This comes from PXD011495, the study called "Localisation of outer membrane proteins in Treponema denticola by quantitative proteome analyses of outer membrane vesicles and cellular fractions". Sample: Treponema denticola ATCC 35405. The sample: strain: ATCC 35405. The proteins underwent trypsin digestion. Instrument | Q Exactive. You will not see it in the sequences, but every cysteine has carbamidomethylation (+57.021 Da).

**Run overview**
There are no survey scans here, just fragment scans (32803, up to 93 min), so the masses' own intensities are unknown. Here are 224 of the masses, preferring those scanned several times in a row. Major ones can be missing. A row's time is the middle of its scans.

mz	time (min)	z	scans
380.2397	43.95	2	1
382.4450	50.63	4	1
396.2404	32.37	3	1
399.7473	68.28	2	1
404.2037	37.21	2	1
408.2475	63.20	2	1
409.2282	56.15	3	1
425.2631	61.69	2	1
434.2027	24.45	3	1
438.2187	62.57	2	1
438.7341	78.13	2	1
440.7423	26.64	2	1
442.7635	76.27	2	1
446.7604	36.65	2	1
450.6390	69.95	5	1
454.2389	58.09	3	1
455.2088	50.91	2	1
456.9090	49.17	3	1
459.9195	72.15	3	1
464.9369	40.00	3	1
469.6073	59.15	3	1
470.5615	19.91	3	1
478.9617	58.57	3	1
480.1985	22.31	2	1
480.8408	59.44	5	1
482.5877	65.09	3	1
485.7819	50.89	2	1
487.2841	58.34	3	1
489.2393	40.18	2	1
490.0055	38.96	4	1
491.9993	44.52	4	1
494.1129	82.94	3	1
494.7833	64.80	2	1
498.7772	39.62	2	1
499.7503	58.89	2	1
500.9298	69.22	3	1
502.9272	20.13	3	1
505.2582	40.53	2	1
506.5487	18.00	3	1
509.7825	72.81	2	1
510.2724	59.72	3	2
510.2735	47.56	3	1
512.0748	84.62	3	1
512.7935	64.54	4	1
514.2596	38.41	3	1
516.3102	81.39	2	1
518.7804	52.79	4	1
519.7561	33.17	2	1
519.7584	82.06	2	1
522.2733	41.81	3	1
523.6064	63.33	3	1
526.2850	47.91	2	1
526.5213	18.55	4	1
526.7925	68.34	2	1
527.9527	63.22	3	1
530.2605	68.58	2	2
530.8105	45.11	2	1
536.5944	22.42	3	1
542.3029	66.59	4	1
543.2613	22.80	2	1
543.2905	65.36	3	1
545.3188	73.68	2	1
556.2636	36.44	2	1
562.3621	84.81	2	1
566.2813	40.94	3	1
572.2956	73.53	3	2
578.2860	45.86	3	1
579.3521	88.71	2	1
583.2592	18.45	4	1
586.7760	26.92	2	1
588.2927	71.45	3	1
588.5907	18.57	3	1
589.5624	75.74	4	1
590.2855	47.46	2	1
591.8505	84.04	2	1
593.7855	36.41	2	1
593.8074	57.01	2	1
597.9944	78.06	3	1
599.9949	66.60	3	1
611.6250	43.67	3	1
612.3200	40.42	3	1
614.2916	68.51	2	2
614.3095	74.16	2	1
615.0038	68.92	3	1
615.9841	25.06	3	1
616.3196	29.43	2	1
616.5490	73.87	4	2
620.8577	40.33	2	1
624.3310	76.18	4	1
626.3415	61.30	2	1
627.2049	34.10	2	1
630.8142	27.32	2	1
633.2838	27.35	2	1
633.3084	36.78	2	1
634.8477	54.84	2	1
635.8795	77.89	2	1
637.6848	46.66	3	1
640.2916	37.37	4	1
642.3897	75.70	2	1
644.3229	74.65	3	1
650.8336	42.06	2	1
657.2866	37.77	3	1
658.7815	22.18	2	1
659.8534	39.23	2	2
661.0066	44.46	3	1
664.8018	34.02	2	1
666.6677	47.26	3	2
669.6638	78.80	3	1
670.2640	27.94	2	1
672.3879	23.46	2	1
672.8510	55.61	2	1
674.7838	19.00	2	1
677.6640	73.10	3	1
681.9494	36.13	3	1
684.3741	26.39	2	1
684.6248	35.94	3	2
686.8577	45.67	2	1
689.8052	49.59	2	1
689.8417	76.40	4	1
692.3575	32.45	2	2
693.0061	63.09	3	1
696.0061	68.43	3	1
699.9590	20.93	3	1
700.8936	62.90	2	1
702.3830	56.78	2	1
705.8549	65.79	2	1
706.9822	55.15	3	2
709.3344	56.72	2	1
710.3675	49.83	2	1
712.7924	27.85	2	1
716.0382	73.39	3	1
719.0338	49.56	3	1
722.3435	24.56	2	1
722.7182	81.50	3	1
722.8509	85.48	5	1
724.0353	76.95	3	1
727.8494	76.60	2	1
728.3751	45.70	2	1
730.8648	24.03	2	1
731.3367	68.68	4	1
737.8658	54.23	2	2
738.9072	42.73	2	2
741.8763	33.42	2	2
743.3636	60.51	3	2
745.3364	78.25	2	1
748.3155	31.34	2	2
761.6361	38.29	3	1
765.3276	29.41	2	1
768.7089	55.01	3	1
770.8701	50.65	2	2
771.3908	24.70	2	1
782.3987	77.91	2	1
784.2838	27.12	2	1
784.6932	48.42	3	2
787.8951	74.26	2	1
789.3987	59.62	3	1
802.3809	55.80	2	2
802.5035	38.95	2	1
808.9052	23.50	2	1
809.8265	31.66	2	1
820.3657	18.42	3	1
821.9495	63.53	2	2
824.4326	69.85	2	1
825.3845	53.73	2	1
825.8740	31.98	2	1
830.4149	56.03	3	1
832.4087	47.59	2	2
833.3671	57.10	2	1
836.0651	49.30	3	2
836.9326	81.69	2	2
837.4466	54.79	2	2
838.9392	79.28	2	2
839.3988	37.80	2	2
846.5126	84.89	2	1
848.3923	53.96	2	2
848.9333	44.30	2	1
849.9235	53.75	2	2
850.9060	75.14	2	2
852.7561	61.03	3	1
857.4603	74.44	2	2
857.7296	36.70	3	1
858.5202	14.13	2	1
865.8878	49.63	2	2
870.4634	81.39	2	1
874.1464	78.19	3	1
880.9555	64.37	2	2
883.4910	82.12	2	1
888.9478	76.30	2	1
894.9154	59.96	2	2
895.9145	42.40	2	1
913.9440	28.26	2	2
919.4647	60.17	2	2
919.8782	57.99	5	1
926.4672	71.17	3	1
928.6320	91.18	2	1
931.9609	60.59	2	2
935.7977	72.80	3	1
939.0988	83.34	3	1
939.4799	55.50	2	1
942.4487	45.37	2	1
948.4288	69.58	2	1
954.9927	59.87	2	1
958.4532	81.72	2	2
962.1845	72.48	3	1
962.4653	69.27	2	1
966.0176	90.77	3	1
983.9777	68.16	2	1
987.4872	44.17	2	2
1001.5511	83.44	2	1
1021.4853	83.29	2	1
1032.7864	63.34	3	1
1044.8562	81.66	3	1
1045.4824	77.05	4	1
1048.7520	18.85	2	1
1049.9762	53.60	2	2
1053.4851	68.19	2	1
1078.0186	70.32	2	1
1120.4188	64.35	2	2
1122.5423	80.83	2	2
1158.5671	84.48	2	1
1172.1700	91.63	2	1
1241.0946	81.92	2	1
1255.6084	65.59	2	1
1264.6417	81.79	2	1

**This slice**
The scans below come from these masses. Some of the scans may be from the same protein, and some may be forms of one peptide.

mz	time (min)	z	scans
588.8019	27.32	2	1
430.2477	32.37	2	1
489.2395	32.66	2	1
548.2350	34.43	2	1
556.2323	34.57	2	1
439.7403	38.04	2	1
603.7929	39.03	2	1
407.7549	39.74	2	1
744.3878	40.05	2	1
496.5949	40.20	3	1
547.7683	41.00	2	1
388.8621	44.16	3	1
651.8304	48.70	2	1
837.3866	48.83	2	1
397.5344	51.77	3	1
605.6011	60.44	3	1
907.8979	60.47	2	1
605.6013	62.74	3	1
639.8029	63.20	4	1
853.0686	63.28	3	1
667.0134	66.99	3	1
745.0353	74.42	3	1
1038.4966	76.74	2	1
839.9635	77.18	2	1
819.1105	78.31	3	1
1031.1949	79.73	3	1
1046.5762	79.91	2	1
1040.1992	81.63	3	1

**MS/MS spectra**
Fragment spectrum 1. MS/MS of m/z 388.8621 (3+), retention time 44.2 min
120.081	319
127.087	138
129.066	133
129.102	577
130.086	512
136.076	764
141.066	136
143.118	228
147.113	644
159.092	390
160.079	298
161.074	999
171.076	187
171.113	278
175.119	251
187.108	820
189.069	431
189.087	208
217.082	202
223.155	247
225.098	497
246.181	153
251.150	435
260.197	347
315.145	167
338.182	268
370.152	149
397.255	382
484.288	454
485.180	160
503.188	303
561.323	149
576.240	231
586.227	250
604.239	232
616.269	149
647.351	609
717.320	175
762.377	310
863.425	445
Best hit: LGMTDYSHLK
Confidence: high
From: DNA-directed RNA polymerase subunit alpha (rpoA, Q73PK8)
Matched peaks: 136.08 = imm. Y, 147.11 = y1, 647.35 = y5, 129.10 = y1-H2O, 130.09 = y1-NH3, 484.29 = y4, 863.43 = y7, 397.26 = y3, 260.20 = y2, 762.38 = y6, 503.19 = int DYSH, 171.11 = b2, 338.18 = int SHL, 143.12 = a2

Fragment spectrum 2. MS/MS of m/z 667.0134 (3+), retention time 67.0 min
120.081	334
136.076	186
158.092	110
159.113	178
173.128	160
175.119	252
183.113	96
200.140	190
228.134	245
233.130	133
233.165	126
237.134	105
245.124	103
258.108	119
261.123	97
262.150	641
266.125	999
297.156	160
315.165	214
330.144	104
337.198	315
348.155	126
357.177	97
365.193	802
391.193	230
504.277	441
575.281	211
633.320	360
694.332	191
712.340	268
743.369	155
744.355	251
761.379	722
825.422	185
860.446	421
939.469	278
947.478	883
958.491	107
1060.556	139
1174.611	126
Best hit: AGHVPYSINISVQEIESR
Confidence: high
From: Rhodanese-like domain protein (TDE_2591, Q73K26)
Matched peaks: 266.13 = b3, 947.48 = y8, 365.19 = b4, 761.38 = y6, 262.15 = y2, 504.28 = y4, 860.45 = y7, 633.32 = y5, 337.20 = a4, 939.47 = b9, 712.34 = b7, 175.12 = y1, 744.36 = y6-NH3, 228.13 = int IN, 391.19 = y3, 315.17 = int SIN, 575.28 = int PYSIN, 694.33 = b7-H2O, 200.14 = int IN-CO, 136.08 = imm. Y, 825.42 = b8, 297.16 = int SIN-H2O, 743.37 = y6-H2O, 1060.56 = y9, 233.13 = int PY-CO, 348.16 = int PYS, 1174.61 = y10, 258.11 = int QE, 158.09 = y1-NH3, 237.13 = int HV, 330.14 = int PYS-H2O, 245.12 = y2-NH3, 261.12 = int PY, 357.18 = int VQE

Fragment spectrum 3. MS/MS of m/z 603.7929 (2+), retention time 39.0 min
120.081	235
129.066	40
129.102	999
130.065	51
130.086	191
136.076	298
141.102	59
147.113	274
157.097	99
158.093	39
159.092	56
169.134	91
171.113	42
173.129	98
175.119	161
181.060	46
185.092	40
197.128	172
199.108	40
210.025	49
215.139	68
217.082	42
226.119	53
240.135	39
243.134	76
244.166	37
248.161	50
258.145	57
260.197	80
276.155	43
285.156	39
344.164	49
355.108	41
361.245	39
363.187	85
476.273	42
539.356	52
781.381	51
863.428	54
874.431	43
Best hit: [+26.0157]-LGM[+15.9949]TDYSHLK
Confidence: low
From: DNA-directed RNA polymerase subunit alpha (rpoA, Q73PK8), if the peptide is right
Matched peaks: 129.10 = y1-H2O, 136.08 = imm. Y, 147.11 = y1, 130.09 = y1-NH3, 197.13 = b2, 169.13 = a2, 260.20 = y2, 863.43 = y7, 344.16 = b3

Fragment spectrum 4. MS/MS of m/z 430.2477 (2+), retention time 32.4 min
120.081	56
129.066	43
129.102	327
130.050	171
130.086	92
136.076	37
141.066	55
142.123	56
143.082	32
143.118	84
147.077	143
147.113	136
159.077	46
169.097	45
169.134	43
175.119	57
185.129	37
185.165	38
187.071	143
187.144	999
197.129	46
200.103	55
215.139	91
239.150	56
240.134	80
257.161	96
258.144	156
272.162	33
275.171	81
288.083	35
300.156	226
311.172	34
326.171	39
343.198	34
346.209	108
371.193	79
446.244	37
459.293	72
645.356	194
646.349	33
Best hit: TLGELAQK
Confidence: high
From: DNA-directed RNA polymerase subunit alpha (rpoA, Q73PK8)
Matched peaks: 187.14 = a2, 129.10 = y1-H2O, 300.16 = int LGE, 645.36 = y6, 258.14 = y2-NH3, 187.07 = int GE, 147.11 = y1, 346.21 = y3, 257.16 = y2-H2O, 130.09 = y1-NH3, 215.14 = b2, 275.17 = y2, 371.19 = int GELA, 459.29 = y4, 200.10 = int AQ, 159.08 = int GE-CO, 197.13 = b2-H2O, 185.13 = int LA, 272.16 = b3

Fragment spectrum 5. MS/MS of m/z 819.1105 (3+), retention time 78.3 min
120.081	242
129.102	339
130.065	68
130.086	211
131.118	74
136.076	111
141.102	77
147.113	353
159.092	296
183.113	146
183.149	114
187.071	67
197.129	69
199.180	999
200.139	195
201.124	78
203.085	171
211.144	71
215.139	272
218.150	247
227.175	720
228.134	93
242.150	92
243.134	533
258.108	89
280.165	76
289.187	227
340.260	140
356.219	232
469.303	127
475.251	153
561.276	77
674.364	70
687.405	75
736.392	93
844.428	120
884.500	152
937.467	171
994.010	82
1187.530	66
Best hit: LILEIWTDSTVRPEDVLGEAAK
Confidence: high
From: DNA-directed RNA polymerase subunit alpha (rpoA, Q73PK8)
Matched peaks: 199.18 = a2, 227.18 = b2, 243.13 = int LE, 147.11 = y1, 129.10 = y1-H2O, 159.09 = imm. W, 215.14 = int LE-CO, 218.15 = y2, 356.22 = int ILE, 289.19 = y3, 130.09 = y1-NH3, 200.14 = y2-H2O, 937.47 = y17++, 475.25 = y5, 340.26 = b3, 469.30 = b4, 844.43 = y16++, 736.39 = y14++, 258.11 = int GEA, 994.01 = y18++, 201.12 = y2-NH3, 687.41 = y7, 187.07 = int GE

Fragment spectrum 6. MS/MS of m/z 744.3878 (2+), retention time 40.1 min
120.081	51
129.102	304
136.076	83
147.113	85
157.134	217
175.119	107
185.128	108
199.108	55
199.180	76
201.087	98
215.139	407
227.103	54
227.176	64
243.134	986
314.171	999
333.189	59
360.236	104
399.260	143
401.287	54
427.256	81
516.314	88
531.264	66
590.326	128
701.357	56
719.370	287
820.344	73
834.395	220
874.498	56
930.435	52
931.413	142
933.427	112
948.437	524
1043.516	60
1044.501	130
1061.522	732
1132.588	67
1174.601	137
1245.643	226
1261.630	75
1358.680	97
Best hit: LEAILNDETERGK
Confidence: high
From: Rhodanese-like domain protein (TDE_2591, Q73K26)
Matched peaks: 314.17 = b3, 243.13 = b2, 1061.52 = y9, 948.44 = y8, 215.14 = a2, 129.10 = y1-H2O, 719.37 = y6, 1245.64 = y11, 834.40 = y7, 157.13 = int AI-CO, 399.26 = a4, 931.41 = y8-NH3, 1174.60 = y10, 1044.50 = y9-NH3, 590.33 = y5, 185.13 = int AI, 360.24 = y3, 201.09 = int EA, 147.11 = y1, 427.26 = b4, 199.18 = int IL-CO, 531.26 = y9++, 227.18 = int IL, 1043.52 = y9-H2O, 701.36 = y6-H2O, 930.44 = y8-H2O

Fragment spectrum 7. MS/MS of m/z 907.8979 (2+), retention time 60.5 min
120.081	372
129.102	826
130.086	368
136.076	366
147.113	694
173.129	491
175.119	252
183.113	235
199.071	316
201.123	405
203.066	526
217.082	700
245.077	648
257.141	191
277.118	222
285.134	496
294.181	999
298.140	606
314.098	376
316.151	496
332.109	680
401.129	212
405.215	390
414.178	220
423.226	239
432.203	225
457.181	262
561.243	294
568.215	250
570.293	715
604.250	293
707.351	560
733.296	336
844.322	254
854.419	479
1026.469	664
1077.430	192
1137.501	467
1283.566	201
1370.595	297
Best hit: LSDESEQGDFHFEFK
Confidence: high
From: DNA-directed RNA polymerase subunit alpha (rpoA, Q73PK8)
Matched peaks: 294.18 = y2, 129.10 = y1-H2O, 570.29 = y4, 217.08 = int ES, 147.11 = y1, 332.11 = int SDE, 1026.47 = y8, 245.08 = int DE, 298.14 = b3-H2O, 707.35 = y5, 203.07 = int SD, 285.13 = int FH, 316.15 = b3, 173.13 = a2, 854.42 = y6, 1137.50 = y9-NH3, 201.12 = b2, 405.22 = y3-H2O, 314.10 = int SDE-H2O, 120.08 = imm. F, 130.09 = y1-NH3, 199.07 = int ES-H2O, 1370.60 = y11, 561.24 = int FHFE, 457.18 = int GDFH, 423.23 = y3, 183.11 = b2-H2O, 432.20 = int FHF, 277.12 = int FE, 414.18 = int HFE, 1283.57 = y10, 257.14 = int FH-CO

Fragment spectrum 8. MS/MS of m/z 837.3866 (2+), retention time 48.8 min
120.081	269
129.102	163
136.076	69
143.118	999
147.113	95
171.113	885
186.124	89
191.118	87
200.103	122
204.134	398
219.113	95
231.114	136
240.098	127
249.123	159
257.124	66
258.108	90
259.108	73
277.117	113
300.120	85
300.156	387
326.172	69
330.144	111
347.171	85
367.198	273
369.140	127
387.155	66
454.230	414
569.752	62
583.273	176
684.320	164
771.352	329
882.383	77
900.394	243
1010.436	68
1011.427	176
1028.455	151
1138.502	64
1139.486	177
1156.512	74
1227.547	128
Best hit: GLEFAQQESTESYGK
Confidence: high
From: DNA-directed RNA polymerase subunit alpha (rpoA, Q73PK8)
Matched peaks: 143.12 = a2, 171.11 = b2, 454.23 = y4, 204.13 = y2, 300.16 = b3, 771.35 = y7, 367.20 = y3, 120.08 = imm. F, 900.39 = y8, 1139.49 = y10-NH3, 583.27 = y5, 1011.43 = y9-NH3, 684.32 = y6, 129.10 = y1-H2O, 249.12 = int EF-CO, 1028.46 = y9, 1227.55 = y11, 240.10 = int QE-H2O, 200.10 = int AQ, 277.12 = int EF, 147.11 = y1, 219.11 = int FA, 258.11 = int QE, 186.12 = y2-H2O, 191.12 = int FA-CO, 347.17 = int FAQ, 882.38 = y8-H2O, 1156.51 = y10, 259.11 = int EF-H2O, 136.08 = imm. Y, 1010.44 = y9-H2O, 257.12 = int QQ, 1138.50 = y10-H2O, 569.75 = y10-H2O++

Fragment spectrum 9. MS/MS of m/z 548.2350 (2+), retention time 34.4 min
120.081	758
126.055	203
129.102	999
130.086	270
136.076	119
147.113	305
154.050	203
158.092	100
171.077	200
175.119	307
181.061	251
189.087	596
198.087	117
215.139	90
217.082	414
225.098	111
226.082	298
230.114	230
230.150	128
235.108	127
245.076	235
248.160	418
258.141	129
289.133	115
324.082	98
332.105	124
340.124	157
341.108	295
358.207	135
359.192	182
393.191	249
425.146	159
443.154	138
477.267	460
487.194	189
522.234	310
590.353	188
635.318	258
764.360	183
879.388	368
Best hit: SEDEIESMR
Confidence: high
From: DNA-directed RNA polymerase subunit alpha (rpoA, Q73PK8)
Matched peaks: 189.09 = a2, 217.08 = b2, 879.39 = y7, 522.23 = y4, 175.12 = y1, 635.32 = y5, 393.19 = y3, 764.36 = y6, 332.11 = b3, 289.13 = y2-NH3, 158.09 = y1-NH3

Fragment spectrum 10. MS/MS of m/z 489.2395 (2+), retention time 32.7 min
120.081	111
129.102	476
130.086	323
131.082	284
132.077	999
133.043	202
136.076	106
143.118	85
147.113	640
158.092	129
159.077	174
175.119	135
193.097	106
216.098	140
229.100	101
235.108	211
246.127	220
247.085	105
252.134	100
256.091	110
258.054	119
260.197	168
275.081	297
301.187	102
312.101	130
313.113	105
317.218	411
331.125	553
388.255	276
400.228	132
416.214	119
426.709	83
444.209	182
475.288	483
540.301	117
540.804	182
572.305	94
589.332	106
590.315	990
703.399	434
Best hit: NCLDSAGIK
Confidence: high
From: DNA-directed RNA polymerase subunit alpha (rpoA, Q73PK8)
Matched peaks: 590.32 = y6, 147.11 = y1, 331.13 = int DSAG, 475.29 = y5, 129.10 = y1-H2O, 703.40 = y7, 317.22 = y3, 130.09 = y1-NH3, 275.08 = b2, 131.08 = int SA-CO, 388.26 = y4, 133.04 = imm. C(cam), 159.08 = int SA, 260.20 = y2, 216.10 = int SAG, 258.05 = b2-NH3, 247.09 = a2, 572.31 = y6-H2O

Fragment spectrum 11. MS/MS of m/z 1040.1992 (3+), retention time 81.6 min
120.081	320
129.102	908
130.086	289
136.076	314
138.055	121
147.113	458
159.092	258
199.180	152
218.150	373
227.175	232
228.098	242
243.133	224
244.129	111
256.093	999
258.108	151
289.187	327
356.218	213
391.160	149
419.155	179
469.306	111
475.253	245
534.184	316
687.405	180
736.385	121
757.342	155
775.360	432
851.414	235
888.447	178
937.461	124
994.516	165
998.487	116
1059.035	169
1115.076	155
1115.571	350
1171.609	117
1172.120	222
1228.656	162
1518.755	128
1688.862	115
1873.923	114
Best hit: unknown

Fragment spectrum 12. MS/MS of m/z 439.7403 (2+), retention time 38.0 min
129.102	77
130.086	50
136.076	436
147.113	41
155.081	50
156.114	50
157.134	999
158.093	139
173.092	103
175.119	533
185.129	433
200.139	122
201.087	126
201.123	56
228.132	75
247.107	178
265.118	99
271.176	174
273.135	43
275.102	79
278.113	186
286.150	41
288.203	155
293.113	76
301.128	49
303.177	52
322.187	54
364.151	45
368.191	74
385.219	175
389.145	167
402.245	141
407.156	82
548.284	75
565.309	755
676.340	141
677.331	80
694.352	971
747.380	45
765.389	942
Best hit: LAEYNLR
Confidence: high
From: DNA-directed RNA polymerase subunit alpha (rpoA, Q73PK8)
Matched peaks: 157.13 = a2, 694.35 = y5, 765.39 = y6, 565.31 = y4, 175.12 = y1, 136.08 = imm. Y, 185.13 = b2, 278.11 = int YN, 385.22 = y3-NH3, 271.18 = y2-NH3, 389.15 = int EYN-H2O, 288.20 = y2, 676.34 = y5-H2O, 402.25 = y3, 158.09 = y1-NH3, 201.09 = int AE, 200.14 = int NL-CO, 173.09 = int AE-CO, 265.12 = int EY-CO, 407.16 = int EYN, 677.33 = y5-NH3, 275.10 = int EY-H2O, 293.11 = int EY, 228.13 = int NL, 548.28 = y4-NH3, 364.15 = int AEY, 747.38 = y6-H2O

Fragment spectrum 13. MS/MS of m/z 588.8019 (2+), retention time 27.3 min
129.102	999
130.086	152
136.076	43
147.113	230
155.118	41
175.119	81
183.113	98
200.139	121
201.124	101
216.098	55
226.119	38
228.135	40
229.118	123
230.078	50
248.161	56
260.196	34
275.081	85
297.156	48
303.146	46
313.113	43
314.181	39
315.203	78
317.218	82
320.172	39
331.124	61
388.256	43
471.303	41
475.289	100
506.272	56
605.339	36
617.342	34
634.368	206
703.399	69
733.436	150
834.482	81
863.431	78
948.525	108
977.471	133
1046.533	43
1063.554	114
Against scan 10, this peptide measures about 199.12 Da heavier. The peaks in common include that scan's y1, y2, y3, y4, y5 and y7.
Best hit: AKNCLDSAGIK
Confidence: fairly high
From: DNA-directed RNA polymerase subunit alpha (rpoA, Q73PK8)
Matched peaks: 129.10 = y1-H2O, 147.11 = y1, 130.09 = y1-NH3, 977.47 = y9, 200.14 = b2, 475.29 = y5, 183.11 = b2-NH3, 317.22 = y3, 863.43 = y8, 703.40 = y7, 331.12 = int DSAG, 216.10 = int SAG, 297.16 = b3-NH3, 388.26 = y4, 314.18 = b3, 260.20 = y2
Looks chimeric with: IDNTVYRPAK (2+, m/z 588.82): 229.12 = b2, 315.20 = y3, 471.30 = y4, 634.37 = y5, 733.44 = y6, 834.48 = y7, 948.53 = y8, 1063.55 = y9

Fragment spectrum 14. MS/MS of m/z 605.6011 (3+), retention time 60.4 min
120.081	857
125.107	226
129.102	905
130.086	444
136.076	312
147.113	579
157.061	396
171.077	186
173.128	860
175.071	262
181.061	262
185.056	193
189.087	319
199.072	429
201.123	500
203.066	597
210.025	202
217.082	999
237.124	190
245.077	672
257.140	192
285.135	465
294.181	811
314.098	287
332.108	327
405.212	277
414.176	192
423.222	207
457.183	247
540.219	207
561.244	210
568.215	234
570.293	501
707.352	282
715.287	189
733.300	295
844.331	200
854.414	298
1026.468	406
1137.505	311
Same neutral mass as scan 7, in a different charge state and at about the same time. Shared peaks include that scan's b2, y1, y2, y3, y4, y5, y6 and y8.
Best hit: LSDESEQGDFHFEFK
Confidence: high
From: DNA-directed RNA polymerase subunit alpha (rpoA, Q73PK8)
Matched peaks: 217.08 = int ES, 129.10 = y1-H2O, 173.13 = a2, 120.08 = imm. F, 294.18 = y2, 245.08 = int DE, 203.07 = int SD, 147.11 = y1, 570.29 = y4, 201.12 = b2, 285.14 = int FH, 130.09 = y1-NH3, 199.07 = int ES-H2O, 1026.47 = y8, 332.11 = int SDE, 189.09 = int ES-CO, 1137.51 = y9-NH3, 854.41 = y6, 314.10 = int SDE-H2O, 707.35 = y5, 405.21 = y3-H2O, 175.07 = int SD-CO, 457.18 = int GDFH, 561.24 = int FHFE, 423.22 = y3, 185.06 = int SD-H2O, 414.18 = int HFE, 257.14 = int FH-CO

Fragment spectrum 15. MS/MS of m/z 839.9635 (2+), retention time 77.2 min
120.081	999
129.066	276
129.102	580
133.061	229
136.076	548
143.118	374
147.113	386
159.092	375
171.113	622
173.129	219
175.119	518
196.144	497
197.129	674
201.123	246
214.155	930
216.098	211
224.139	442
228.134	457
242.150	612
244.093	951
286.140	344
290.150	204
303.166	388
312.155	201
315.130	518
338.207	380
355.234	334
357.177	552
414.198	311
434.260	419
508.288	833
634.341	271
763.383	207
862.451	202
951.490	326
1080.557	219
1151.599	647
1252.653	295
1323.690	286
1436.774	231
Best hit: QLLATSINTLDFSVR as its M+1 isotope
Confidence: high
From: DNA-directed RNA polymerase subunit alpha (rpoA, Q73PK8)
Matched peaks: 120.08 = imm. F, 214.16 = a2, 508.29 = y4, 1151.60 = y10, 242.15 = b2, 175.12 = y1, 224.14 = b2-H2O, 338.21 = b3-NH3, 355.23 = b3, 951.49 = y8, 1252.65 = y11, 1323.69 = y12, 1436.77 = y13

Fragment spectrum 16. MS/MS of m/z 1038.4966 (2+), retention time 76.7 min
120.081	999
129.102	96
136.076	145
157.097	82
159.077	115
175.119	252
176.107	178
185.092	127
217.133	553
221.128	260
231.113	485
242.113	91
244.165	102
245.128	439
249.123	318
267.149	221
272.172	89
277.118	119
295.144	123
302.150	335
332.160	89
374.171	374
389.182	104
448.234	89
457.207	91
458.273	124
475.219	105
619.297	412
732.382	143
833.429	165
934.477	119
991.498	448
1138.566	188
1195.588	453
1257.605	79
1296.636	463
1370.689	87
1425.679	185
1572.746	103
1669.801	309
Best hit: FTASPFETGFGTTIGNCLR
Confidence: high
From: DNA-directed RNA polymerase subunit alpha (rpoA, Q73PK8)
Matched peaks: 120.08 = imm. F, 217.13 = int PF-CO, 231.11 = b2-H2O, 1296.64 = y12, 1195.59 = y11, 991.50 = y9, 245.13 = int PF, 619.30 = y5, 374.17 = int PFE, 302.15 = b3-H2O, 249.12 = b2, 1669.80 = y15, 221.13 = a2, 175.12 = y1, 1138.57 = y10, 1425.68 = y13, 833.43 = y7, 732.38 = y6, 185.09 = int SP, 277.12 = int FE, 934.48 = y8, 159.08 = int AS, 475.22 = int PFET, 389.18 = b4-H2O, 1572.75 = y14, 448.23 = y3, 332.16 = int SPF, 157.10 = int SP-CO

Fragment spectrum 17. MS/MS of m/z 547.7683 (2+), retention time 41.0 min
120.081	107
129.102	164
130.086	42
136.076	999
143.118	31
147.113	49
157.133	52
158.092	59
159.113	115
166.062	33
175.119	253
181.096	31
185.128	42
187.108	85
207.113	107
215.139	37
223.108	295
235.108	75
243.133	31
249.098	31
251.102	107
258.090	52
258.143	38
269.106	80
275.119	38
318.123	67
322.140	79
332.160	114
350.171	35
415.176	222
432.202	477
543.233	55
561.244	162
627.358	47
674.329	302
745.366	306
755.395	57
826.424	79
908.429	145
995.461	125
Best hit: VSYAIEPCR
Confidence: high
From: DNA-directed RNA polymerase subunit alpha (rpoA, Q73PK8)
Matched peaks: 136.08 = imm. Y, 432.20 = y3, 745.37 = y6, 674.33 = y5, 223.11 = int SY-CO, 175.12 = y1, 415.18 = y3-NH3, 561.24 = y4, 908.43 = y7, 995.46 = y8, 159.11 = a2, 332.16 = b3-H2O, 251.10 = int SY, 207.11 = int YA-CO, 187.11 = b2, 322.14 = int SYA, 235.11 = int YA, 318.12 = y2-NH3, 158.09 = y1-NH3, 543.23 = y4-H2O, 258.09 = int PC, 157.13 = int AI-CO, 185.13 = int AI, 215.14 = int IE-CO, 350.17 = b3, 243.13 = int IE

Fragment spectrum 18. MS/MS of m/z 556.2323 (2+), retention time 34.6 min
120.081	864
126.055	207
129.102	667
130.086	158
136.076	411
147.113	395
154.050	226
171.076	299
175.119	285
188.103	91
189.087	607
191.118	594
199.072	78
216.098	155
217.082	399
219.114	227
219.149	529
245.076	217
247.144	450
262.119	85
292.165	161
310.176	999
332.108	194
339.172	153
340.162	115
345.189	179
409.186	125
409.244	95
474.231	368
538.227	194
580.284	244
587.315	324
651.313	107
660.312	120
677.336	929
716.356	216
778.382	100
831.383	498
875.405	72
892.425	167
Relative to scan 9, this peptide measures about 15.99 Da heavier. Recurring here: that scan's b2, b3 and y1. Moved by the same mass: that scan's y3 to 409.19, y4 to 538.23, y5 to 651.31.
Best hit: SEDEIESM[+15.9949]R
Confidence: high
From: DNA-directed RNA polymerase subunit alpha (rpoA, Q73PK8)
Matched peaks: 189.09 = a2, 831.38 = y7-CH4SO, 217.08 = b2, 474.23 = y4-CH4SO, 587.32 = y5-CH4SO, 175.12 = y1, 716.36 = y6-CH4SO, 332.11 = b3, 538.23 = y4, 345.19 = y3-CH4SO, 409.19 = y3, 651.31 = y5, 199.07 = b2-H2O

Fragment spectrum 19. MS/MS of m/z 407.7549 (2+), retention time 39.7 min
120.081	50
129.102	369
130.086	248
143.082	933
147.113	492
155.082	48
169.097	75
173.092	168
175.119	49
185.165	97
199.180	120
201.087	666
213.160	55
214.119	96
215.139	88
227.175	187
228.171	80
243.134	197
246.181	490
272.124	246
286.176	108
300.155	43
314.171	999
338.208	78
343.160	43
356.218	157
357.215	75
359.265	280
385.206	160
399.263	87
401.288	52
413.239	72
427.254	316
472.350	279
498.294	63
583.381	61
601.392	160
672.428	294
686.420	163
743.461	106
Best hit: AAAEILVK
Confidence: high
From: Rhodanese-like domain protein (TDE_2591, Q73K26)
Matched peaks: 314.17 = int AEI, 143.08 = b2, 201.09 = int AE, 147.11 = y1, 246.18 = y2, 129.10 = y1-H2O, 427.25 = int AEIL, 672.43 = y6, 359.27 = y3, 472.35 = y4, 130.09 = y1-NH3, 272.12 = int AAE, 243.13 = int EI, 227.18 = int IL, 173.09 = int AE-CO, 385.21 = int AAEI, 601.39 = y5, 356.22 = int EIL, 199.18 = int IL-CO, 743.46 = y7, 185.17 = int LV-CO, 214.12 = b3, 215.14 = int EI-CO, 228.17 = y2-H2O, 338.21 = int EIL-H2O, 583.38 = y5-H2O, 213.16 = int LV, 343.16 = b4

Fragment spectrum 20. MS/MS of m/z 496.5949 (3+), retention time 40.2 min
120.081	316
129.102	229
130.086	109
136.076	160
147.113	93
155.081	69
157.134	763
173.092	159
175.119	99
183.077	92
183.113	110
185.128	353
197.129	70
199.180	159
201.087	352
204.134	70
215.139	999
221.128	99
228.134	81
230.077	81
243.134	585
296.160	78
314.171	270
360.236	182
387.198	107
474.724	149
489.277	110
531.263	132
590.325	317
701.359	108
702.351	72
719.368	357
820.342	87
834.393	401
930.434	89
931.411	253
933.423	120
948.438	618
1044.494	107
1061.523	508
The same neutral mass as scan 6, in a different charge state and at about the same time. Shared peaks include scan 6's y1, y3, y5, y6, y7, y8, y9 and y9++.
Best hit: LEAILNDETERGK
Confidence: high
From: Rhodanese-like domain protein (TDE_2591, Q73K26)
Matched peaks: 215.14 = a2, 157.13 = int AI-CO, 948.44 = y8, 243.13 = b2, 1061.52 = y9, 834.39 = y7, 719.37 = y6, 185.13 = int AI, 201.09 = int EA, 590.33 = y5, 314.17 = b3, 931.41 = y8-NH3, 129.10 = y1-H2O, 360.24 = y3, 173.09 = int EA-CO, 474.72 = y8++, 531.26 = y9++, 489.28 = y4, 130.09 = y1-NH3, 701.36 = y6-H2O, 387.20 = int TER, 1044.49 = y9-NH3, 147.11 = y1, 183.08 = int EA-H2O, 930.43 = y8-H2O, 228.13 = int LN, 230.08 = int ND, 296.16 = b3-H2O, 204.13 = y2

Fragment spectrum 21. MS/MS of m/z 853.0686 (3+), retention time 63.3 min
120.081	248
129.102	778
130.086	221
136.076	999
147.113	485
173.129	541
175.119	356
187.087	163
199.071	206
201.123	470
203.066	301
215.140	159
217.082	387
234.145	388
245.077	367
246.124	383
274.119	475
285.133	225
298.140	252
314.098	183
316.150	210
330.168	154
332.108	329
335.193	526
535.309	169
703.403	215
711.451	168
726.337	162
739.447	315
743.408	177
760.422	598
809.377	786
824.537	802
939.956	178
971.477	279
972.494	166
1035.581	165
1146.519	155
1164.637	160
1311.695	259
Best hit: LSDESEQGDFHFEFKGPASITSK as its M+1 isotope
Confidence: high
From: DNA-directed RNA polymerase subunit alpha (rpoA, Q73PK8)
Matched peaks: 129.10 = y1-H2O, 760.42 = y8, 173.13 = a2, 335.19 = y3, 147.11 = y1, 201.12 = b2, 234.15 = y2, 332.11 = int SDE, 1311.70 = y12, 298.14 = b3-H2O, 120.08 = imm. F, 130.09 = y1-NH3, 703.40 = y7, 316.15 = b3, 314.10 = int SDE-H2O, 939.96 = y17-NH3++, 535.31 = y5, 1035.58 = y10, 1164.64 = y11

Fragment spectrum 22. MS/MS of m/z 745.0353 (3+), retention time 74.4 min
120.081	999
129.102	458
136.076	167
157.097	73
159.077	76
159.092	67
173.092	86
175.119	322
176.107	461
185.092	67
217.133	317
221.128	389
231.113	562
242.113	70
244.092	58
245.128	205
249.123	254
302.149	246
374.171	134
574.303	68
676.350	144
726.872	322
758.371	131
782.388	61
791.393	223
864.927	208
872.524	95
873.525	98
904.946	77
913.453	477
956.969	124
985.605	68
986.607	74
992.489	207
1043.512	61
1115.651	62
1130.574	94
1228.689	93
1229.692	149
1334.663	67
Best hit: FTASPFETGFGTTIGNCLRR as its M+1 isotope
Confidence: fairly high
From: DNA-directed RNA polymerase subunit alpha (rpoA, Q73PK8)
Matched peaks: 120.08 = imm. F, 231.11 = b2-H2O, 913.45 = y16++, 221.13 = a2, 726.87 = y13++, 175.12 = y1, 217.13 = int PF-CO, 249.12 = b2, 302.15 = b3-H2O, 791.39 = y14++, 864.93 = y15++, 992.49 = y18++, 245.13 = int PF, 676.35 = y12++, 374.17 = int PFE, 758.37 = y6-NH3, 956.97 = y17++, 1130.57 = y10-NH3, 173.09 = int TA, 904.95 = y16-NH3++, 159.08 = int AS, 157.10 = int SP-CO, 574.30 = y10++, 1334.66 = y12-NH3, 185.09 = int SP, 782.39 = y14-H2O++

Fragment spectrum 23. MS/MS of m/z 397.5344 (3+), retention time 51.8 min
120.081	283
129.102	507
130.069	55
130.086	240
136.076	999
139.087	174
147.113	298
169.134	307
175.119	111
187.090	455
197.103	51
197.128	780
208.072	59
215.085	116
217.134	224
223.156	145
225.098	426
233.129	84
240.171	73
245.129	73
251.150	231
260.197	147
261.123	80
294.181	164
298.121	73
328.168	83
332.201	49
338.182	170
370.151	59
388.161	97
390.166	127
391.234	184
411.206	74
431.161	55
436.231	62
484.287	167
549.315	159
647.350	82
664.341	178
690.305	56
Relative to scan 1, this peptide measures about 26.02 Da heavier. Recurring here: that scan's y1, y2, y4 and y5. Moved by the same mass: that scan's b2 to 197.13.
Best hit: [+26.0157]-LGMTDYSHLK
Confidence: fairly high
From: DNA-directed RNA polymerase subunit alpha (rpoA, Q73PK8)
Matched peaks: 136.08 = imm. Y, 197.13 = b2, 129.10 = y1-H2O, 225.10 = int SH, 169.13 = a2, 147.11 = y1, 130.09 = y1-NH3, 251.15 = int HL, 338.18 = int SHL, 484.29 = y4, 260.20 = y2, 223.16 = int HL-CO, 388.16 = int YSH, 328.17 = b3, 647.35 = y5, 411.21 = b4-H2O, 370.15 = int YSH-H2O, 197.10 = int SH-CO

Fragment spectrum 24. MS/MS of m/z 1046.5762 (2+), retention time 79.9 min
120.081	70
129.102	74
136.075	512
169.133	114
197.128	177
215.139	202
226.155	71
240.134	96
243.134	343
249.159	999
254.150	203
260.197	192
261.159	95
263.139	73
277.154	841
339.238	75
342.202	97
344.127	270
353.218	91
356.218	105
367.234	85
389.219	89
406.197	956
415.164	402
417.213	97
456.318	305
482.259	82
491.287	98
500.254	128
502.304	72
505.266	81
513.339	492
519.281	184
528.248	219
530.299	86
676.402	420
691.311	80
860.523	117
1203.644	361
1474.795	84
Best hit: YIEIVGTIPMDAIYGPVLK
Confidence: high
From: DNA-directed RNA polymerase subunit alpha (rpoA, Q73PK8)
Matched peaks: 249.16 = a2, 406.20 = b3, 277.15 = b2, 136.08 = imm. Y, 513.34 = y5, 676.40 = y6, 415.16 = int PMDA, 1203.64 = y11, 243.13 = int IE, 456.32 = y4, 344.13 = int PMD, 528.25 = int PMDAI, 254.15 = int GPV, 215.14 = int TI, 260.20 = y2, 519.28 = b4, 197.13 = int PV, 860.52 = y8, 169.13 = int PV-CO, 356.22 = int IEI, 491.29 = a4, 417.21 = int YGPV, 342.20 = int EIV, 367.23 = int GPVL, 1474.80 = y14, 691.31 = int PMDAIY, 129.10 = y1-H2O

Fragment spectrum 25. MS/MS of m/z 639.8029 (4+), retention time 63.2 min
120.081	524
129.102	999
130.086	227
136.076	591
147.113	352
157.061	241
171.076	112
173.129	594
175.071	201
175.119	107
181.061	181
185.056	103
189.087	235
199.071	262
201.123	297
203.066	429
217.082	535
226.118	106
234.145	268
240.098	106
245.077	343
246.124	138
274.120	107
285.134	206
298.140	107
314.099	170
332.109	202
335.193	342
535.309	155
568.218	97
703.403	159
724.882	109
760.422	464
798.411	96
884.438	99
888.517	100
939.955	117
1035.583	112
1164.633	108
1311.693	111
Relative to scan 14, the neutral mass is about 741.40 Da heavier. The peaks in common include that scan's b2 and y1. Shifted by that mass: scan 14's y2 to 1035.58 (y10 here), y3 to 1164.63 (y11 here), y4 to 1311.69 (y12 here).
Best hit: LSDESEQGDFHFEFKGPASITSK
Confidence: high
From: DNA-directed RNA polymerase subunit alpha (rpoA, Q73PK8)
Matched peaks: 129.10 = y1-H2O, 173.13 = a2, 217.08 = int ES, 120.08 = imm. F, 760.42 = y8, 203.07 = int SD, 147.11 = y1, 245.08 = int DE, 335.19 = y3, 201.12 = b2, 234.15 = y2, 199.07 = int ES-H2O, 189.09 = int TS, 130.09 = y1-NH3, 285.13 = int FH, 332.11 = int SDE, 175.07 = int SD-CO, 314.10 = int SDE-H2O, 703.40 = y7, 535.31 = y5, 939.96 = y17-NH3++, 1035.58 = y10, 171.08 = int TS-H2O, 1311.69 = y12, 724.88 = y13++, 1164.63 = y11, 298.14 = b3-H2O, 226.12 = int GPA, 185.06 = int SD-H2O, 888.52 = y9, 884.44 = y16++, 798.41 = y14++

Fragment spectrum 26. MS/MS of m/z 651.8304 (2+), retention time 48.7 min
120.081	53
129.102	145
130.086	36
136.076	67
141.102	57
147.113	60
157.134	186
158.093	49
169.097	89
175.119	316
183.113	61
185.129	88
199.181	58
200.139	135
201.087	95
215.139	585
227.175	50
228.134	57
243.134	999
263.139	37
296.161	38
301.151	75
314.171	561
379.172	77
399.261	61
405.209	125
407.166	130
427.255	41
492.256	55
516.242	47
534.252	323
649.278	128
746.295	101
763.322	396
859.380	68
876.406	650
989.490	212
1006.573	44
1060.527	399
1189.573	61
Against scan 6, the neutral mass is about 185.11 Da lighter. The peaks in common include that scan's b2, b3 and b4. Shifted by that mass: scan 6's y3 to 175.12 (y1 here), y5 to 405.21 (y3 here), y6 to 534.25 (y4 here), y7 to 649.28 (y5 here), y8 to 763.32 (y6 here).
Best hit: LEAILNDETER
Confidence: high
From: Rhodanese-like domain protein (TDE_2591, Q73K26)
Matched peaks: 243.13 = b2, 876.41 = y7, 215.14 = a2, 314.17 = b3, 1060.53 = y9, 763.32 = y6, 534.25 = y4, 175.12 = y1, 989.49 = y8, 157.13 = int AI-CO, 200.14 = int LN-CO, 649.28 = y5, 405.21 = y3, 746.30 = y6-NH3, 201.09 = int EA, 185.13 = int AI, 859.38 = y7-NH3, 399.26 = a4, 1189.57 = y10, 199.18 = int IL-CO, 228.13 = int LN, 227.18 = int IL, 158.09 = y1-NH3, 516.24 = y4-H2O, 427.26 = b4, 296.16 = b3-H2O

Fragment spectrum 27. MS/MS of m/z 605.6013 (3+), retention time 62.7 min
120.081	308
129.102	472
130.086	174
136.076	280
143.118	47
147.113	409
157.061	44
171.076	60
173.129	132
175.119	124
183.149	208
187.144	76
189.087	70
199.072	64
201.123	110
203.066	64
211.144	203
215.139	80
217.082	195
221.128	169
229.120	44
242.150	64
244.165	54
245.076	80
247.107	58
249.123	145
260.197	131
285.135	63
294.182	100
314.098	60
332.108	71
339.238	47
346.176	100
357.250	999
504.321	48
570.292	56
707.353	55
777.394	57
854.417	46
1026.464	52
Same precursor as scan 14, but 2 min later. The peaks in common include scan 14's b2, y1, y2, y4, y5, y6 and y8.
Best hit: LSDESEQGDFHFEFK
Confidence: high
From: DNA-directed RNA polymerase subunit alpha (rpoA, Q73PK8)
Matched peaks: 129.10 = y1-H2O, 147.11 = y1, 120.08 = imm. F, 130.09 = y1-NH3, 173.13 = a2, 201.12 = b2, 294.18 = y2, 332.11 = int SDE, 314.10 = int SDE-H2O, 570.29 = y4, 707.35 = y5, 1026.46 = y8, 854.42 = y6

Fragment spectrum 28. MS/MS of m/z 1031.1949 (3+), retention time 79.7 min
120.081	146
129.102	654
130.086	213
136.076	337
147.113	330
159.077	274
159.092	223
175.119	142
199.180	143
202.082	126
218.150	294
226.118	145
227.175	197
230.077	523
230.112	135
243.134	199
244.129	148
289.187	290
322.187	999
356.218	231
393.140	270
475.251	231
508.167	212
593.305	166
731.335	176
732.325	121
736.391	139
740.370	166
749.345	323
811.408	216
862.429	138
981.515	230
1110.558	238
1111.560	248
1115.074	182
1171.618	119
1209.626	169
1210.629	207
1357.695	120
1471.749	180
Best hit: NDYDKLILEIWTDSTVRPEDVLGEAAK as its M+1 isotope
Confidence: fairly high
From: DNA-directed RNA polymerase subunit alpha (rpoA, Q73PK8)
Matched peaks: 129.10 = y1-H2O, 230.08 = b2, 136.08 = imm. Y, 147.11 = y1, 749.35 = b6, 218.15 = y2, 289.19 = y3, 393.14 = b3, 356.22 = int ILE, 475.25 = y5, 159.09 = imm. W, 130.09 = y1-NH3, 508.17 = b4, 243.13 = int LE, 227.18 = int LI, 1115.07 = y20++, 731.34 = b6-H2O, 244.13 = int DK, 199.18 = int LI-CO, 736.39 = y14++, 862.43 = b7, 202.08 = a2, 732.33 = b6-NH3, 1171.62 = y21++

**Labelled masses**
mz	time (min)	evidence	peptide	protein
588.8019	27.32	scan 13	AKNCLDSAGIK	rpoA
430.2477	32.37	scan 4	TLGELAQK	rpoA
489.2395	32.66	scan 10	NCLDSAGIK	rpoA
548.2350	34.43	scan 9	SEDEIESMR	rpoA
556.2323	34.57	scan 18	SEDEIESM[+15.9949]R	rpoA
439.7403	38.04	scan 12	LAEYNLR	rpoA
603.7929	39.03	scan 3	[+26.0157]-LGM[+15.9949]TDYSHLK (only a guess)	rpoA, if the peptide is right
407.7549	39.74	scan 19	AAAEILVK	Rhodanese-like domain protein (Q73K26)
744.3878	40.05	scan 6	LEAILNDETERGK	Rhodanese-like domain protein (Q73K26)
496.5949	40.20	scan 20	LEAILNDETERGK	Rhodanese-like domain protein (Q73K26)
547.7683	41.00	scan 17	VSYAIEPCR	rpoA
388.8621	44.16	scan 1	LGMTDYSHLK	rpoA
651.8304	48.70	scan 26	LEAILNDETER	Rhodanese-like domain protein (Q73K26)
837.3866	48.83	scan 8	GLEFAQQESTESYGK	rpoA
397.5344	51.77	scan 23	[+26.0157]-LGMTDYSHLK	rpoA
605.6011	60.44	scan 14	LSDESEQGDFHFEFK	rpoA
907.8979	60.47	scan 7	LSDESEQGDFHFEFK	rpoA
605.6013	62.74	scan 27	LSDESEQGDFHFEFK	rpoA
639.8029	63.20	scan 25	LSDESEQGDFHFEFKGPASITSK	rpoA
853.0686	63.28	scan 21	LSDESEQGDFHFEFKGPASITSK as its M+1 isotope	rpoA
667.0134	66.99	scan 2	AGHVPYSINISVQEIESR	Rhodanese-like domain protein (Q73K26)
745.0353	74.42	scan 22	FTASPFETGFGTTIGNCLRR as its M+1 isotope	rpoA
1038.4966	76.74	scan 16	FTASPFETGFGTTIGNCLR	rpoA
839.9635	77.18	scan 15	QLLATSINTLDFSVR as its M+1 isotope	rpoA
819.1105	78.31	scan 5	LILEIWTDSTVRPEDVLGEAAK	rpoA
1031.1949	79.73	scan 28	NDYDKLILEIWTDSTVRPEDVLGEAAK as its M+1 isotope	rpoA
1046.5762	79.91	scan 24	YIEIVGTIPMDAIYGPVLK	rpoA
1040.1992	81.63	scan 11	no label	-

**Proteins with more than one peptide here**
- Scans 1, 4, 5, 7, 8, 9, 10, 12, 13, 14, 15, 16, 17, 18, 21, 22, 23, 24, 25, 27 and 28: 16 peptides of DNA-directed RNA polymerase subunit alpha (rpoA, Q73PK8). These scans cover residues 15-49, 105-127, 174-201, 206-232, 264-306 and 320-336 of its 351 residues. Scan 3 may belong here too.
- Scans 2, 6, 19, 20 and 26: 4 peptides of Rhodanese-like domain protein (TDE_2591, Q73K26). These scans cover residues 24-36, 50-67 and 91-98 of its 119 residues.